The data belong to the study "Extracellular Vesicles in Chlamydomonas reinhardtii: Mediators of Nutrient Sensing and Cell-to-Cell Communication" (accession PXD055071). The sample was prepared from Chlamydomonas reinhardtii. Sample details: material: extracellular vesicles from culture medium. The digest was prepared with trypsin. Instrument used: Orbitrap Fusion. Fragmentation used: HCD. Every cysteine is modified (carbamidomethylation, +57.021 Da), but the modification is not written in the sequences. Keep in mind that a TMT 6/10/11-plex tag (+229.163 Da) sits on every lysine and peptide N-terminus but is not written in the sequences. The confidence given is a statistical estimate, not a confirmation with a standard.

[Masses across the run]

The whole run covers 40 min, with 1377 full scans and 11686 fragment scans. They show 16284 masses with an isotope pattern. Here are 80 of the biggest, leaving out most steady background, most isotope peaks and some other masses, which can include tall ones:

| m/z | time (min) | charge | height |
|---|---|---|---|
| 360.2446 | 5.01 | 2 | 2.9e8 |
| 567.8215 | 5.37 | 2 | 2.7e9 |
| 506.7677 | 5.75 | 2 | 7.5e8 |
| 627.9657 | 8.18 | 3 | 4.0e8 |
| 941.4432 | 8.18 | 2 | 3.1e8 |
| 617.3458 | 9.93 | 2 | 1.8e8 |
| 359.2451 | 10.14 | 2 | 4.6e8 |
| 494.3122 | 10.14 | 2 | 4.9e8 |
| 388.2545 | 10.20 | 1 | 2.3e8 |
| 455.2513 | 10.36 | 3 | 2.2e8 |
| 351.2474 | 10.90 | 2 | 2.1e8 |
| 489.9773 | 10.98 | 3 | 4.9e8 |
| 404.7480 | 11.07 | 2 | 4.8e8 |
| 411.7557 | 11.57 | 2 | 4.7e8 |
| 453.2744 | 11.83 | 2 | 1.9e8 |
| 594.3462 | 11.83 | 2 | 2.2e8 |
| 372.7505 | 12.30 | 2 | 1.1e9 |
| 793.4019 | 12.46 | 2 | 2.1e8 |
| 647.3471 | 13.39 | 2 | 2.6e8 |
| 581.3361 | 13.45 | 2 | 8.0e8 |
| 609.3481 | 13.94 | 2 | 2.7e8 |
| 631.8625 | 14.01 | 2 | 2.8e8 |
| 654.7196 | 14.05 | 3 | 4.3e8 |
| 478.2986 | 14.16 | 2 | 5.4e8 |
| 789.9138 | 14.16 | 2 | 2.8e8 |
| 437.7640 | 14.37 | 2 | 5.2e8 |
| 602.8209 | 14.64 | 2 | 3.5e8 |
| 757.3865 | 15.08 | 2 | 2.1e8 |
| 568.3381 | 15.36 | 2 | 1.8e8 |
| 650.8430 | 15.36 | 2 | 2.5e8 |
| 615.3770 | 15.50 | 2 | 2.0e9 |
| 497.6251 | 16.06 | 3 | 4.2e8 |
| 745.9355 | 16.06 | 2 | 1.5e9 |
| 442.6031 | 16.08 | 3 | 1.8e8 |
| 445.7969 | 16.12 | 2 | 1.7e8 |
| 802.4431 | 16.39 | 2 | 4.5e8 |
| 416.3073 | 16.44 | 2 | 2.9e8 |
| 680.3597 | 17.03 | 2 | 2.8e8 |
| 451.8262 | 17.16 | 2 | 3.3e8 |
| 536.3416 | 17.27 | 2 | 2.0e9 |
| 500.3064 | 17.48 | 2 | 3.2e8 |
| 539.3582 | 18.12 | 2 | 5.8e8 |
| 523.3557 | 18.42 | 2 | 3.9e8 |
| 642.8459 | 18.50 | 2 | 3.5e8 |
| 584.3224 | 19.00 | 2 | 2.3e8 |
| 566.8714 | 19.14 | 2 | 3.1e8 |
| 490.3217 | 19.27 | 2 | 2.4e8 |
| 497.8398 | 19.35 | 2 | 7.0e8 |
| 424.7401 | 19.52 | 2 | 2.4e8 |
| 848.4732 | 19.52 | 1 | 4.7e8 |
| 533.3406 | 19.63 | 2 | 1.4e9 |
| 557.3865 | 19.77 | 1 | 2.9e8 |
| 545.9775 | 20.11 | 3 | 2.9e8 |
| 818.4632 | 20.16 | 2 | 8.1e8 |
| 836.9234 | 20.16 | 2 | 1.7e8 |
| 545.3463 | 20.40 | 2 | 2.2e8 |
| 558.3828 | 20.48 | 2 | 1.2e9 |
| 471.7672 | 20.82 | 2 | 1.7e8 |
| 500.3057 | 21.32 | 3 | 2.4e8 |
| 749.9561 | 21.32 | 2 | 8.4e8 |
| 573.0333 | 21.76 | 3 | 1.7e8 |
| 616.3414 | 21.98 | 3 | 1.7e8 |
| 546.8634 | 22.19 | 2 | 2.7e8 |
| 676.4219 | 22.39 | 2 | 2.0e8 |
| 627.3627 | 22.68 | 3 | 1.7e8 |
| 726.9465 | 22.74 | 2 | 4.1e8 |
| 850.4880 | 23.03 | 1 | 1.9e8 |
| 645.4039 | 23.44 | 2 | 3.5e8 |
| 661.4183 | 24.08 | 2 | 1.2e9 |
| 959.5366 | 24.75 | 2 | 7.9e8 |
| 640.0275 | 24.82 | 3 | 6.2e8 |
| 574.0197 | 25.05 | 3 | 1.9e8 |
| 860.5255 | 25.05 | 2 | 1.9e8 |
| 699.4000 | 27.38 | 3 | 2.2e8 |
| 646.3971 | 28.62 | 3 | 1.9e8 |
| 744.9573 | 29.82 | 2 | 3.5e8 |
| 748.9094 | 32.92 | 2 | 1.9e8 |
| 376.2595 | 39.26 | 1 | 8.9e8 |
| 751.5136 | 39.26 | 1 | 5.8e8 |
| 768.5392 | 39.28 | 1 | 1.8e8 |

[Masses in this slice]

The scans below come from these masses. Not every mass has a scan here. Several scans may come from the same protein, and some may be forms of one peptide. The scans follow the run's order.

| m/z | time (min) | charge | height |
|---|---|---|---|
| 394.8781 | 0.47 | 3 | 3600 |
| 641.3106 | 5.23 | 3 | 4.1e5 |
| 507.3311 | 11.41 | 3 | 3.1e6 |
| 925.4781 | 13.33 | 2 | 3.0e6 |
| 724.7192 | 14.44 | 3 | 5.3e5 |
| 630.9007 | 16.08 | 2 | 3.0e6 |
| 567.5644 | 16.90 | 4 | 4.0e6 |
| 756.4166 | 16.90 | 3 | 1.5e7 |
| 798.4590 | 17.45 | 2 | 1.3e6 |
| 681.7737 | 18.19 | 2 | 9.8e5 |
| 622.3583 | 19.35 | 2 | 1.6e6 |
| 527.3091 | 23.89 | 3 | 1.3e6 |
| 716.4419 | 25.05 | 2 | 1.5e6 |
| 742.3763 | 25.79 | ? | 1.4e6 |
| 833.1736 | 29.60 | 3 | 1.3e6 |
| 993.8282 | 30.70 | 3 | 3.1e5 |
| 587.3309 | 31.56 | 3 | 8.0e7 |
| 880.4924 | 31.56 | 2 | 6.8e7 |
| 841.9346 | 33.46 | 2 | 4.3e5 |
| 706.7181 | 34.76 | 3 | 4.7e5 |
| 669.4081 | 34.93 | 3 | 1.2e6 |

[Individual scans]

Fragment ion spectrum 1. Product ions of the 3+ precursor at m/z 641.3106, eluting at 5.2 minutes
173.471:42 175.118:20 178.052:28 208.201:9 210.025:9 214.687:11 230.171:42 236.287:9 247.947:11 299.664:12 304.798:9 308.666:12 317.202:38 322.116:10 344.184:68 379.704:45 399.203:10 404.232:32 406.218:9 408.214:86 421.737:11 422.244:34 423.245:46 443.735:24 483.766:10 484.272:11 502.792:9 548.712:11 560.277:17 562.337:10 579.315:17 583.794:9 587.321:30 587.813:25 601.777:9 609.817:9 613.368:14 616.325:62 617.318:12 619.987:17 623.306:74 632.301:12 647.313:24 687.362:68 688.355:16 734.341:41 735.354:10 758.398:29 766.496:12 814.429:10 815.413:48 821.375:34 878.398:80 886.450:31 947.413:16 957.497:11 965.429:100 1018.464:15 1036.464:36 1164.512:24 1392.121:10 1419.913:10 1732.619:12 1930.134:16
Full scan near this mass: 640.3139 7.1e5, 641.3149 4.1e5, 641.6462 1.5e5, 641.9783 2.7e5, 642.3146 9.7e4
Shortlist:
* NASNAAGAASGSSSGAQER - 99%
Source protein: JmjC domain-containing protein (CHLRE_03g175750v5, A0A2K3DXE4)
Fragment matches:
y10 965.429
y9 878.398
b5 687.362
b4 616.325
b7 815.413
tag ion 230.171
y7 734.341
y11 1036.464
y8 821.375
b8 886.450
b6 758.398
y13 1164.512
y6 647.313
y1 175.118
y5 560.277
y10-H2O 947.413
y11-H2O 1018.464
b3-H2O 484.272
b9 957.497

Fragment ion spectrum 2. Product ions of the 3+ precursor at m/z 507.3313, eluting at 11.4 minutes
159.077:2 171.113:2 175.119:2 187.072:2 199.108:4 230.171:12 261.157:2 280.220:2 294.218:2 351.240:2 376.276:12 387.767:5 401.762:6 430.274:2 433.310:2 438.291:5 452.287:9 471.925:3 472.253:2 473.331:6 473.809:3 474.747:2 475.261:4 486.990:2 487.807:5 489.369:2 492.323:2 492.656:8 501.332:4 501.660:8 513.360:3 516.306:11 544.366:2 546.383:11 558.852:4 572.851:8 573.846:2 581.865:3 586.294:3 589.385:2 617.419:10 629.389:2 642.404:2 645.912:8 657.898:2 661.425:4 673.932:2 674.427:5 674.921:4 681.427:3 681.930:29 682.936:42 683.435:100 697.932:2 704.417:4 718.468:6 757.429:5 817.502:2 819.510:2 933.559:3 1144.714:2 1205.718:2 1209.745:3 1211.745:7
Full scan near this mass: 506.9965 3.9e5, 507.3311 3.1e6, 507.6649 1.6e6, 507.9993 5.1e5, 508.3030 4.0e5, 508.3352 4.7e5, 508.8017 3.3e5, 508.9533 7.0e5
Shortlist:
* KNTTAGLK - 99%
Source protein: Photosystem I reaction center subunit psaK, chloroplastic (PSAK, P14225)
Fragment matches:
y1 376.276
tag ion 230.171
y3 546.383
y4 617.419
b4²⁺ 452.287
prec-NH3³⁺ 501.660
y5 718.468
b3²⁺ 401.762
b5²⁺ 487.807
prec-H2O³⁺ 501.332
y7 933.559
b2²⁺ 351.240
y6 819.510
b1²⁺ 294.218
b7 1144.714

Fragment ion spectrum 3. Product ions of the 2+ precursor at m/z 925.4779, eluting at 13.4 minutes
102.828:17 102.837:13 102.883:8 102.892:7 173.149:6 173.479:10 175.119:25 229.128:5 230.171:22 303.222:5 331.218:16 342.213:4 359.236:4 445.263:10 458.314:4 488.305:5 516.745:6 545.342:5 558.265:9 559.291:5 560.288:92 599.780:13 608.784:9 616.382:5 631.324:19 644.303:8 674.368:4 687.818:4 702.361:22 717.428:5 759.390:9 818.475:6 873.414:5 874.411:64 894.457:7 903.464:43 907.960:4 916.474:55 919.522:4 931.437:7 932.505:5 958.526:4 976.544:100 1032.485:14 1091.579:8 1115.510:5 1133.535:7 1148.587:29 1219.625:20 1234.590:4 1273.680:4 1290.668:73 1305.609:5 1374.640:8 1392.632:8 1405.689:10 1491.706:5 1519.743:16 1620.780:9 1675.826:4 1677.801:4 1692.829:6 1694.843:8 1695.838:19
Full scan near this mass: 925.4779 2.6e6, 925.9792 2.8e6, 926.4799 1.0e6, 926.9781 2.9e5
Shortlist:
* TNDAAGDGTTTASVLAR - 99%
Source protein: RuBisCO large subunit-binding protein subunit alpha, chloroplastic (Q42694)
Fragment matches:
y10 976.544
b3 560.288
y14 1290.668
b7 874.411
prec-H2O²⁺ 916.474
y12 1148.587
y1 175.119
tag ion 230.171
b5 702.361
y13 1219.625
b4 631.324
y16 1519.743
b1 331.218
b9 1032.485
b2 445.263
y15 1405.689
b6 759.390
b13 1392.632
b13-H2O 1374.640
y11 1091.579
b10 1133.535
b8 931.437
y8 818.475
b12 1305.609
a1 303.222
y2-NH3 229.128
y6 616.382
y5 545.342
y7 717.428
b10-H2O 1115.510
b14 1491.706
a5 674.368
b16 1675.826
y3-NH3 342.213
y10-H2O 958.526
b11 1234.590
y9 919.522
y3 359.236
y4 458.314

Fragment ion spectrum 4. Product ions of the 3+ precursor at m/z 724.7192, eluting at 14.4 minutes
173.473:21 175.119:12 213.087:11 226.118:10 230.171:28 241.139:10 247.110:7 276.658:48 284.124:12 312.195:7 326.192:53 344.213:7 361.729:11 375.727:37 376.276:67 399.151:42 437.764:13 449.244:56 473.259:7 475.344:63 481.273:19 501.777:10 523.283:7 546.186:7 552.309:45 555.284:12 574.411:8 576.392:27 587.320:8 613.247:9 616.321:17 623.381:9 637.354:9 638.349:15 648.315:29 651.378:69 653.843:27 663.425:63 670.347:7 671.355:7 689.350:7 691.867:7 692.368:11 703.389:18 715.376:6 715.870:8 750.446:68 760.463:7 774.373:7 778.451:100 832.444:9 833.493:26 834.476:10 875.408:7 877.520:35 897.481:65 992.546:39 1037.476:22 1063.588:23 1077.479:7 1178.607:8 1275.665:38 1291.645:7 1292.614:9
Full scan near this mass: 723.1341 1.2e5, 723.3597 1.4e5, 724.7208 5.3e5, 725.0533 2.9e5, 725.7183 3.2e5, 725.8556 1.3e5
Shortlist:
* NHAVVM[Oxidation]PDADVDSTVK - 99%
Source protein: methylmalonate-semialdehyde dehydrogenase (CoA acylating) (CHLRE_16g675650v5, A8J3L9)
Fragment matches:
y5 778.451
b4 651.378
b5 750.446
y1 376.276
b6 897.481
y2 475.344
y4 663.425
b6²⁺ 449.244
b4²⁺ 326.192
b3²⁺ 276.658
b3 552.309
internal-PDAD 399.151
y7 992.546
y10 1275.665
b5²⁺ 375.727
y6 877.520
b10²⁺ 648.315
tag ion 230.171
y3 576.392
y8 1063.588
b2 481.273
prec-CH4SO³⁺ 703.389
b8²⁺ 555.284
internal-PDA 284.124
internal-PD 213.087
b2²⁺ 241.139
a4 623.381
internal-PDADVD 613.247
y9 1178.607
b1 344.213
internal-VM[Oxidation] 247.110

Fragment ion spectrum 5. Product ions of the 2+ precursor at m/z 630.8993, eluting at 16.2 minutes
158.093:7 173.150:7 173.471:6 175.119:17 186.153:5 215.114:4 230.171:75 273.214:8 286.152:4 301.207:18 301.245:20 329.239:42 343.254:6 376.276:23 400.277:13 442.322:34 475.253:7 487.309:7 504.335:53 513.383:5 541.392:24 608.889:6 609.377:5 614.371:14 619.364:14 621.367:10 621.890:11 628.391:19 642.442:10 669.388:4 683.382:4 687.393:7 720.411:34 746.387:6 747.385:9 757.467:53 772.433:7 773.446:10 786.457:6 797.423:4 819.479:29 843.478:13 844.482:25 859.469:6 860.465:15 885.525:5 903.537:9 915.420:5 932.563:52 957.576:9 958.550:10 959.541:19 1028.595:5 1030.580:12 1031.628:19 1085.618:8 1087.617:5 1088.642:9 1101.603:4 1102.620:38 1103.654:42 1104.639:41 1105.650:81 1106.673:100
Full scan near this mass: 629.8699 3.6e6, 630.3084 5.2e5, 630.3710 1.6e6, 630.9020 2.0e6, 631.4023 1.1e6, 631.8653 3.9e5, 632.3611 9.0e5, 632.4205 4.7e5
Shortlist:
* VLVTDQK - 99%
Source protein: RuBisCO large subunit-binding protein subunit alpha, chloroplastic (Q42694)
Fragment matches:
tag ion 230.171
b5 757.467
y2 504.335
y6 932.563
b1 329.239
y4 720.411
b2 442.322
y5 819.479
b3 541.392
y1 376.276
a1 301.245
y3 619.364
prec-H2O²⁺ 621.890
b4 642.442
y2-NH3 487.309
b6 885.525

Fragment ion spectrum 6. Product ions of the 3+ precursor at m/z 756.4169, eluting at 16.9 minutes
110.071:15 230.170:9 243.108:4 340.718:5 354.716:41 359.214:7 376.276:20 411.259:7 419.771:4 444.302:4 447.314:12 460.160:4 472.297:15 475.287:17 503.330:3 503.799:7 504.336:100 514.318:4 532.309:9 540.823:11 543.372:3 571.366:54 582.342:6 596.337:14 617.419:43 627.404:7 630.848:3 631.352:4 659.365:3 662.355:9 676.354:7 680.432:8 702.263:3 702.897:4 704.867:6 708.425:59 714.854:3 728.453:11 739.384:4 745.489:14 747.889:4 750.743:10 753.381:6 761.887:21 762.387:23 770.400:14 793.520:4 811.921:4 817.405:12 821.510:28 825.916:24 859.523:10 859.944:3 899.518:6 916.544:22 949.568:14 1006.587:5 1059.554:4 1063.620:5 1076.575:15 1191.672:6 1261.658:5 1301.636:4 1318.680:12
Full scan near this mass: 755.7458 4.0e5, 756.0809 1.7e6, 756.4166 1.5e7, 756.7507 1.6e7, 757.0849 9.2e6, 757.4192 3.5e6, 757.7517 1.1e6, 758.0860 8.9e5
Shortlist:
* EIVHIQGGQCGNQIGAK - 99%
Source protein: Tubulin beta-1/beta-2 chain (TUBB1, P04690)
Fragment matches:
y3 504.336
b4 708.425
b3 571.366
y4 617.419
b4²⁺ 354.716
b5 821.510
b13²⁺ 825.916
b12²⁺ iso1 762.387
y7 916.544
b12²⁺ 761.887
y1 376.276
b6²⁺ 475.287
b2 472.297
imm H 110.071
y8 1076.575
b9²⁺ 596.337
b6 949.568
y11 1318.680
y2 447.314
b13-NH3²⁺ 817.405
y5-NH3 728.453
prec-NH3³⁺ 750.743
y6 859.523
b8²⁺ 532.309
tag ion 230.170
a4 680.432
b5²⁺ 411.259
b10²⁺ 676.354
b1 359.214
b7²⁺ 503.799
b9 1191.672
b11²⁺ 704.867
y7-NH3 899.518
b12-NH3²⁺ 753.381
b8 1063.620
b7 1006.587
y10 1261.658
y8-NH3 1059.554
internal-NQ 243.108
internal-QCGN 460.160
a5 793.520
a2 444.302
a3 543.372

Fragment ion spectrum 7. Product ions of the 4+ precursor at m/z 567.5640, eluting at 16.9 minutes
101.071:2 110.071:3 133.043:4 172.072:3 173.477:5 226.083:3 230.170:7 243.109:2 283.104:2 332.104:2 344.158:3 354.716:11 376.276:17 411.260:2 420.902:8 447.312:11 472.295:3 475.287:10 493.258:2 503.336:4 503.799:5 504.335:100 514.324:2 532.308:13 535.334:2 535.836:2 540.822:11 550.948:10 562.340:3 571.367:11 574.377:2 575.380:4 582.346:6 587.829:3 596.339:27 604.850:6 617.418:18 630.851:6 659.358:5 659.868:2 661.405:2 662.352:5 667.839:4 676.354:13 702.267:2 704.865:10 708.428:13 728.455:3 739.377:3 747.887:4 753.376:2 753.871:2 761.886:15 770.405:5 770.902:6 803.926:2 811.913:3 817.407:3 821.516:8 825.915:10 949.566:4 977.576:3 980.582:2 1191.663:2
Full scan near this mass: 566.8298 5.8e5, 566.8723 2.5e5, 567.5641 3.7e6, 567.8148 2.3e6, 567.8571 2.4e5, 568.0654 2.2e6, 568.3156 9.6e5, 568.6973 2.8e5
Same neutral mass as scan 6, at another charge and at about the same time. Shared peaks include scan 6's b10²⁺, b11²⁺, b12²⁺, b13²⁺, y1, y2, y3 and y4.
Shortlist:
* EIVHIQGGQCGNQIGAK - 99%
Source protein: Tubulin beta-1/beta-2 chain (TUBB1, P04690)
Fragment matches:
y3 504.335
b9²⁺ 596.339
y4 617.418
y1 376.276
b12²⁺ 761.886
b8²⁺ 532.308
b10²⁺ 676.354
b4 708.428
y2 447.312
b3 571.367
b4²⁺ 354.716
b6²⁺ 475.287
b13²⁺ 825.915
b11²⁺ 704.865
b5 821.516
tag ion 230.170
b7²⁺ 503.799
b6 949.566
imm C(cam) 133.043
b10-NH3²⁺ 667.839
b13-NH3²⁺ 817.407
imm H 110.071
b9-NH3²⁺ 587.829
y5-NH3 728.455
internal-GN 172.072
b2 472.295
b12-NH3²⁺ iso1 753.871
b5²⁺ 411.260
internal-CGN 332.104
b12-NH3²⁺ 753.376
internal-NQ 243.109
imm Q 101.071
b9 1191.663

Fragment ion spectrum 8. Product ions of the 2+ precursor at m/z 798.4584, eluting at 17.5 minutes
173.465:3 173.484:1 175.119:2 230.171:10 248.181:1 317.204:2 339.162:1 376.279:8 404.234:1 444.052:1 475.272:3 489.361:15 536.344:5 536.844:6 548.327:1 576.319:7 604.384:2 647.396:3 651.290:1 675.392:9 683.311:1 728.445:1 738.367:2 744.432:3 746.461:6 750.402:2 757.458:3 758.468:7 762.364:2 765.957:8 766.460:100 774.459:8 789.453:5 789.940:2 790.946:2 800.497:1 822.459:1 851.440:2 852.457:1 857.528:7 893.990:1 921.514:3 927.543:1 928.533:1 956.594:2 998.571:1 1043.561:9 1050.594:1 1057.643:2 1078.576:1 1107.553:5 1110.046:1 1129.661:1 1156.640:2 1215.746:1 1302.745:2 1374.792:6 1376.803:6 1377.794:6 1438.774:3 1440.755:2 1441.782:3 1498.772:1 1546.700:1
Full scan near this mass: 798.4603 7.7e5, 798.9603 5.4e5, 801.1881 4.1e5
Shortlist:
* SSATVVM[Oxidation]ADIK - 99%
Source protein: FAS1 domain-containing protein (CHLRE_12g492600v5, A8JDR9)
Fragment matches:
prec-CH4SO²⁺ 766.460
y2 489.361
tag ion 230.171
b5 675.392
b9-CH4SO 1043.561
b6 774.459
y1 376.279
b4 576.319
y6-CH4SO 857.528
a6 746.461
b9 1107.553
prec-H2O²⁺ 789.453
a5 647.396
y6 921.514
b3 475.272
y8-CH4SO 1057.643
b1 317.204
y3 604.384
prec-NH3²⁺ 789.940
y7-CH4SO 956.594
b10-CH4SO 1156.640
y5 822.459
a4 548.327
b2 404.234
b8-CH4SO 928.533

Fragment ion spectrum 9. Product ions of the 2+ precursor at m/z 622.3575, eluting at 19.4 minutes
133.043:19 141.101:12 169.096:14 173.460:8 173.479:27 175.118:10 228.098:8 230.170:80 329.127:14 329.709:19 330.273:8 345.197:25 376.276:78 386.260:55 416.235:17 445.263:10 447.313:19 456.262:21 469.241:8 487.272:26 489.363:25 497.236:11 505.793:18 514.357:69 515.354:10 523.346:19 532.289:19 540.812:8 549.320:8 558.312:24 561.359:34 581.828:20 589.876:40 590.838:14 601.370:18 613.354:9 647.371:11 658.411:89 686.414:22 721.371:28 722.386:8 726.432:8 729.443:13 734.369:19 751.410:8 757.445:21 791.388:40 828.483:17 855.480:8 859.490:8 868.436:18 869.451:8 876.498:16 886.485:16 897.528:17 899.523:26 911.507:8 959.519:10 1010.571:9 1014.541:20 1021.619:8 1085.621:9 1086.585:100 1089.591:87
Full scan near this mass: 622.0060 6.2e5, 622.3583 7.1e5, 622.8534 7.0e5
Shortlist:
* DAAAYFK - 99%
Source protein: Uncharacterized protein (CHLRE_02g085950v5, A0A2K3E0W8)
Fragment matches:
tag ion 230.170
y1 376.276
b5 721.371
b3 487.272
y6 899.523
b1 345.197
b4 558.312
y3 686.414
y4 757.445
y2 523.346
b6 868.436
y5 828.483
b2 416.235
prec-H2O²⁺ 613.354

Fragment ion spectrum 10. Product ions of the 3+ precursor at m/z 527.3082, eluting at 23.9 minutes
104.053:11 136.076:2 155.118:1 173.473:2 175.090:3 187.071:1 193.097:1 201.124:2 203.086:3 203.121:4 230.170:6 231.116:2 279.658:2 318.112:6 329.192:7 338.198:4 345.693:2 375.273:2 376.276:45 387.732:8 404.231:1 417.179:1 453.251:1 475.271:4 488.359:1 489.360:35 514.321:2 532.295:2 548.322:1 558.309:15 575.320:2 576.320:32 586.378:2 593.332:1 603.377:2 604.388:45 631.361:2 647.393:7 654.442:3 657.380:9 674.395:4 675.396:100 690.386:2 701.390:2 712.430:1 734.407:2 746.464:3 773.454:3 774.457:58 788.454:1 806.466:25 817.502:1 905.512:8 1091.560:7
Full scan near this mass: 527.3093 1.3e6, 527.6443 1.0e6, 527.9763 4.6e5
Relative to scan 8, the neutral mass is about 16.00 Da lighter. Recurring here: scan 8's b2, b3, b4, b6, y1, y2 and y3. Moved by the same mass: that scan's b9 to 1091.560, y5 to 806.466.
Shortlist:
* SSATVVMADIK - 99%
Source protein: FAS1 domain-containing protein (CHLRE_12g492600v5, A8JDR9)
Fragment matches:
b6 774.457
y1 376.276
y3 604.388
y2 489.360
b4 576.320
y5 806.466
b4-H2O 558.309
imm M 104.053
b5-H2O 657.380
b9 1091.560
tag ion 230.170
internal-MAD 318.112
internal-VM-CO 203.121
b3 475.271
internal-MA-CO 175.090
a6 746.464
internal-MA 203.086
internal-VM 231.116
y3-H2O 586.378
internal-TV 201.124
a4 548.322
y5-H2O 788.454
internal-VMAD 417.179
b2 404.231
internal-AD 187.071

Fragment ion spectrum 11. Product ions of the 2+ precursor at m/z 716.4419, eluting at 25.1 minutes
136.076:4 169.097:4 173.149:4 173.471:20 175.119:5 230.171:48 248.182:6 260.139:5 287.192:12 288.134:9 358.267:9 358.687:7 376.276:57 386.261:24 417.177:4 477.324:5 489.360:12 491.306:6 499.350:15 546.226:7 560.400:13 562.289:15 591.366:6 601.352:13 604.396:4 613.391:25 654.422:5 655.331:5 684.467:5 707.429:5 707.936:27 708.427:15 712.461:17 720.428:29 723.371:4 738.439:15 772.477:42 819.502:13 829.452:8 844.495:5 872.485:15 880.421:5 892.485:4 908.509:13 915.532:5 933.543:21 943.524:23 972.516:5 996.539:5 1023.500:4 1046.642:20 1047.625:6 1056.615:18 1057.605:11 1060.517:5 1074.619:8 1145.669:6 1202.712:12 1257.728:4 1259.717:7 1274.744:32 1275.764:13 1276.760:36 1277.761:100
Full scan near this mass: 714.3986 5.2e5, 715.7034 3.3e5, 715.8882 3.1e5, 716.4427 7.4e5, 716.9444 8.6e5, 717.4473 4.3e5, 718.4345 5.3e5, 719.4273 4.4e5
Shortlist:
* GVLNVCAIK - 99%
Source protein: RuBisCO large subunit-binding protein subunit alpha, chloroplastic (Q42694)
Fragment matches:
y1 376.276
tag ion 230.171
y4 720.428
prec-NH3²⁺ 707.936
b4 613.391
b2 386.261
b7 943.524
y6 933.543
y7 1046.642
b8 1056.615
b5 712.461
b3 499.350
b6 872.485
y5 819.502
y3 560.400
b1 287.192
y2 489.360
a2 358.267
prec-H2O²⁺ 707.429
a6 844.495
a7 915.532
a5 684.467

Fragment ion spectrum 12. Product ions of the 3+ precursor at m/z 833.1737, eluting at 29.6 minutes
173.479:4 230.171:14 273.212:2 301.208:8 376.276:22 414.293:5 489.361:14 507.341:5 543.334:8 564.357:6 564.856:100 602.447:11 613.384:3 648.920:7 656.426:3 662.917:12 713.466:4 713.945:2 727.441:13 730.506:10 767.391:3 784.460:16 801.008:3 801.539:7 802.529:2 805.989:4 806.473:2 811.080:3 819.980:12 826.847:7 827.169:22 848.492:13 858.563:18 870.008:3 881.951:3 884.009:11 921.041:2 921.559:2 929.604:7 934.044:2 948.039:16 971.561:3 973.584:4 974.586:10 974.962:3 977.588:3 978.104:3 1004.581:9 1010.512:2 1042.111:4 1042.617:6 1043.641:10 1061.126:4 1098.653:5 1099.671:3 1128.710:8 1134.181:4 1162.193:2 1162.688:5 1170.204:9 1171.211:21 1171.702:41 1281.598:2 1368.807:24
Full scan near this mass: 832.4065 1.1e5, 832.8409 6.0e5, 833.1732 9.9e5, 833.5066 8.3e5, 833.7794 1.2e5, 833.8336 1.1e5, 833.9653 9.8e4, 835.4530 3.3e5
Shortlist:
* AIELKDPVENAGAQLIK isolated at M+1 - 99%
Source protein: RuBisCO large subunit-binding protein subunit alpha, chloroplastic (Q42694)
Fragment matches:
b6²⁺ 564.856
y11 1368.807
prec-NH3³⁺ 827.169
y1 376.276
y6 858.563
b14²⁺ 948.039
b10²⁺ 784.460
tag ion 230.171
y2 489.361
b9²⁺ 727.441
b12²⁺ 848.492
b11²⁺ 819.980
b8²⁺ 662.917
b13²⁺ 884.009
y3 602.447
y4 730.506
y8 1043.641
b15²⁺ 1004.581
b6 1128.710
b1 301.208
b3 543.334
y5 801.539
y7 929.604
prec-H2O³⁺ 826.847
y15²⁺ iso1 1042.617
b5²⁺ 507.341
y16²⁺ 1098.653
b2 414.293
y15²⁺ 1042.111
b16²⁺ 1061.126
y14²⁺ 977.588
b4 656.426
b7²⁺ 613.384
a1 273.212
y13²⁺ 921.041

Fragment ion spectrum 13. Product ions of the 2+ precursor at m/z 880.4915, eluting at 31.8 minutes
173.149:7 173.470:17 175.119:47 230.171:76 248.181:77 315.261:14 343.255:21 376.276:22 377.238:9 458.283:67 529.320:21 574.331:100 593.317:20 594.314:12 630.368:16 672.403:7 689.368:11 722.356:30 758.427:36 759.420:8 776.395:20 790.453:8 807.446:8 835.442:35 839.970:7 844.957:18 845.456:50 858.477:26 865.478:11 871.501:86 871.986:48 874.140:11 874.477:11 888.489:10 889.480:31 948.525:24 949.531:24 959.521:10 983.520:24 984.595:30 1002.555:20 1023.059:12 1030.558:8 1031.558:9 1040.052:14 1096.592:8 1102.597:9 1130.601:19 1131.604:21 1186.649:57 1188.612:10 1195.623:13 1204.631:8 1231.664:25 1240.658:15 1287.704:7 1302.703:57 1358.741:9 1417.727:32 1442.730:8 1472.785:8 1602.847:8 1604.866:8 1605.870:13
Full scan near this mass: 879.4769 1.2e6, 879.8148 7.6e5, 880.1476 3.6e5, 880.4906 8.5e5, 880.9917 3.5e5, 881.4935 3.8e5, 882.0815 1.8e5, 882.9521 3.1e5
Shortlist:
* LDATQLLSDTANLR - 99%
Source protein: FAS1 domain-containing protein (CHLRE_12g492600v5, A8JDR9)
Fragment matches:
y5 574.331
b6 871.501
tag ion 230.171
b2 458.283
b9 1186.649
y12 1302.703
prec-NH3²⁺ 871.986
y1 175.119
b5 758.427
y13 1417.727
y8 889.480
b7 984.595
y11 1231.664
b1 343.255
b3 529.320
y7 776.395
y9 1002.555
b4 630.368
a1 315.261
y6 689.368
b11 1358.741
b12 1472.785
b10 1287.704

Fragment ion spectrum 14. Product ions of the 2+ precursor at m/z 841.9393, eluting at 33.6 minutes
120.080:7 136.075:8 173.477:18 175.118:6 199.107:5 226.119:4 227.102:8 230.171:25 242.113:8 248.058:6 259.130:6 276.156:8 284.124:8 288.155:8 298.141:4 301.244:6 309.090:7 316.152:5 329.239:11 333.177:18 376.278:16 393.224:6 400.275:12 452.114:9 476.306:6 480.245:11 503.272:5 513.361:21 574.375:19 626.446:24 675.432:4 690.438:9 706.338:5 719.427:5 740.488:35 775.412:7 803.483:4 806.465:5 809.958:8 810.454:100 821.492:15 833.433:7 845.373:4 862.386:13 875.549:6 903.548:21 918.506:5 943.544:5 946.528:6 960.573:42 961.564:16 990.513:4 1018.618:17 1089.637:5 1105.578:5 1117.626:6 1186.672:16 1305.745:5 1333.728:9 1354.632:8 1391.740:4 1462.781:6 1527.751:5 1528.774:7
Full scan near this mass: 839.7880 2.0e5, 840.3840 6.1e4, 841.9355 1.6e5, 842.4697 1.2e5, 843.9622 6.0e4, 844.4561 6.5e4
Shortlist:
* VFTLMPPCDAFR - 60%
Source protein: JmjC domain-containing protein (CHLRE_03g175750v5, A0A2K3DXE4), if the peptide is right
Fragment matches:
tag ion 230.171
y7 862.386
b1 329.239
b4 690.438
y11 1354.632
imm F 120.080
a1 301.244
y1 175.118
b2 476.306
y3 393.224

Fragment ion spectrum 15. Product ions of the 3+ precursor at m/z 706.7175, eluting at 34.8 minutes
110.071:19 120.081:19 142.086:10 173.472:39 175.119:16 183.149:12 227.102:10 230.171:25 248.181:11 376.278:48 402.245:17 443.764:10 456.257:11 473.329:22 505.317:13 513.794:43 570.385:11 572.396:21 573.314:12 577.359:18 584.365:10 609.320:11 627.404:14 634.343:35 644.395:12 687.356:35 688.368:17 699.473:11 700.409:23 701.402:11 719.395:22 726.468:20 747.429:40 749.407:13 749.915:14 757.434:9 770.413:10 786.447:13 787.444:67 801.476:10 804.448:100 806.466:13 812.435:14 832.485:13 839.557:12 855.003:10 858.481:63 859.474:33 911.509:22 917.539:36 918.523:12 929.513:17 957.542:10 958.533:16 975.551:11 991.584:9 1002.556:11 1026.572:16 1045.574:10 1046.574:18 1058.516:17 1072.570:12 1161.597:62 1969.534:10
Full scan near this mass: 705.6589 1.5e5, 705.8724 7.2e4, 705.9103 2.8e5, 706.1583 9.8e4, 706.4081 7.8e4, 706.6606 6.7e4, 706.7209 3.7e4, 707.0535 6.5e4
Shortlist:
* FQELGIEDVASQVANLR - 99%
Source protein: Uncharacterized protein (CHLRE_01g035800v5, A0A2K3E712)
Fragment matches:
b5 804.448
y7 787.444
y8 858.481
b8 1161.597
b4 747.429
b6 917.539
b3 634.343
tag ion 230.171
y6 700.409
imm F 120.081
b7 1046.574
y3 402.245
y1 175.119
b5-H2O 786.447
y10 1072.570
y4-NH3 456.257
y9 957.542
y7-NH3 770.413

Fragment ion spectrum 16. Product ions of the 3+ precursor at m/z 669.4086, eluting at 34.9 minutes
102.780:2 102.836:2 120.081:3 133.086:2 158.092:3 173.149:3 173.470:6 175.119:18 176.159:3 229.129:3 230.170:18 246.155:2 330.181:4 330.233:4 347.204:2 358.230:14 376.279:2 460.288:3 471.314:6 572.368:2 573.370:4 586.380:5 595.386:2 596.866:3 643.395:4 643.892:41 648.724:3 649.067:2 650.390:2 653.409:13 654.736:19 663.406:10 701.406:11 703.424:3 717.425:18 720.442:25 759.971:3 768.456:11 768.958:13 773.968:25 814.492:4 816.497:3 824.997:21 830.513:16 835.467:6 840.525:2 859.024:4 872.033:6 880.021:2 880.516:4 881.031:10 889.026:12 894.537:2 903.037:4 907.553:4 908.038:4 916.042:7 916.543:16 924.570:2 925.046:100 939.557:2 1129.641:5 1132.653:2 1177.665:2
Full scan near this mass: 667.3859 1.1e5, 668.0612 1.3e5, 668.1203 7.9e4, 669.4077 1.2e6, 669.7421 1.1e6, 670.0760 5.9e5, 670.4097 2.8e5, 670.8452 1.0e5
Shortlist:
* QITEIKDFLLTAR - 99%
Source protein: 60S ribosomal protein L38 (CHLRE_07g325746v5, Q8GUQ9)
Fragment matches:
b7²⁺ 643.892
b9²⁺ 773.968
y6 720.442
y12²⁺ 824.997
tag ion 230.170
y1 175.119
b8²⁺ 717.425
b12²⁺ 916.543
b10²⁺ 830.513
b1 358.230
y9²⁺ 653.409
y11²⁺ iso1 768.958
y11²⁺ 768.456
b4 701.406
b11²⁺ 881.031
prec-H2O³⁺ 663.406
y7 835.467
b2 471.314
b11-H2O²⁺ 872.033
b6²⁺ 586.380
b12-H2O²⁺ 907.553
a1 330.233
y5 573.370
b12-NH3²⁺ 908.038
y3-NH3 330.181
b5 814.492
y8²⁺ 596.866
y4 460.288
y1-NH3 158.092
y2-NH3 229.129
imm F 120.081
b3 572.368
y2 246.155
y3 347.204

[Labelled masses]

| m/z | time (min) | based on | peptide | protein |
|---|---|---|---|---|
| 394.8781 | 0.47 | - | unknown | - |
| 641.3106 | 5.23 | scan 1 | NASNAAGAASGSSSGAQER | JmjC domain-containing protein (A0A2K3DXE4) |
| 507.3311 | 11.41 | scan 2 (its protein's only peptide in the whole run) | KNTTAGLK | PSAK (rests on one peptide) |
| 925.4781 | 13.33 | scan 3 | TNDAAGDGTTTASVLAR | RuBisCO large subunit-binding protein subunit alpha, chloroplastic (Q42694) |
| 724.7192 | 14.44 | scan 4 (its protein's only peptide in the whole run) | NHAVVM[Oxidation]PDADVDSTVK | methylmalonate-semialdehyde dehydrogenase (CoA acylating) (A8J3L9) (rests on one peptide) |
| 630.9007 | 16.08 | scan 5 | VLVTDQK | RuBisCO large subunit-binding protein subunit alpha, chloroplastic (Q42694) |
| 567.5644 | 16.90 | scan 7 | EIVHIQGGQCGNQIGAK | TUBB1 |
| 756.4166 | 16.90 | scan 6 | EIVHIQGGQCGNQIGAK | TUBB1 |
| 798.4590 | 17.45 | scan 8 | SSATVVM[Oxidation]ADIK | FAS1 domain-containing protein (A8JDR9) |
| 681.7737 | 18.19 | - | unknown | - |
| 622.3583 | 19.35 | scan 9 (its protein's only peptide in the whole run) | DAAAYFK | Uncharacterized protein (A0A2K3E0W8) (rests on one peptide) |
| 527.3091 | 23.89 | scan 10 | SSATVVMADIK | FAS1 domain-containing protein (A8JDR9) |
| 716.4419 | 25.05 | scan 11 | GVLNVCAIK | RuBisCO large subunit-binding protein subunit alpha, chloroplastic (Q42694) |
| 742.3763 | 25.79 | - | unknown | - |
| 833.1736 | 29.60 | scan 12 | AIELKDPVENAGAQLIK isolated at M+1 | RuBisCO large subunit-binding protein subunit alpha, chloroplastic (Q42694) |
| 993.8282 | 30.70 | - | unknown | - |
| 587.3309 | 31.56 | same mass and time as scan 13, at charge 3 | LDATQLLSDTANLR | FAS1 domain-containing protein (A8JDR9) |
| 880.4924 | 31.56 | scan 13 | LDATQLLSDTANLR | FAS1 domain-containing protein (A8JDR9) |
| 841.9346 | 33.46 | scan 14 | VFTLMPPCDAFR (uncertain) | JmjC domain-containing protein (A0A2K3DXE4), if the peptide is right |
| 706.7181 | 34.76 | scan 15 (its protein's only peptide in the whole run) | FQELGIEDVASQVANLR | Uncharacterized protein (A0A2K3E712) (rests on one peptide) |
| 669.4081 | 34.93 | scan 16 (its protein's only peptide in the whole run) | QITEIKDFLLTAR | 60S ribosomal protein L38 (Q8GUQ9) (rests on one peptide) |

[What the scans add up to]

- Scans 3, 5, 11 and 12: 4 peptides of RuBisCO large subunit-binding protein subunit alpha, chloroplastic (Q42694). These scans cover residues 92-108, 114-130, 253-259 and 302-310 of its 580 residues.
- Scans 8, 10 and 13: 2 peptides of FAS1 domain-containing protein (CHLRE_12g492600v5, A8JDR9). These scans cover residues 377-390 and 438-448 of its 521 residues.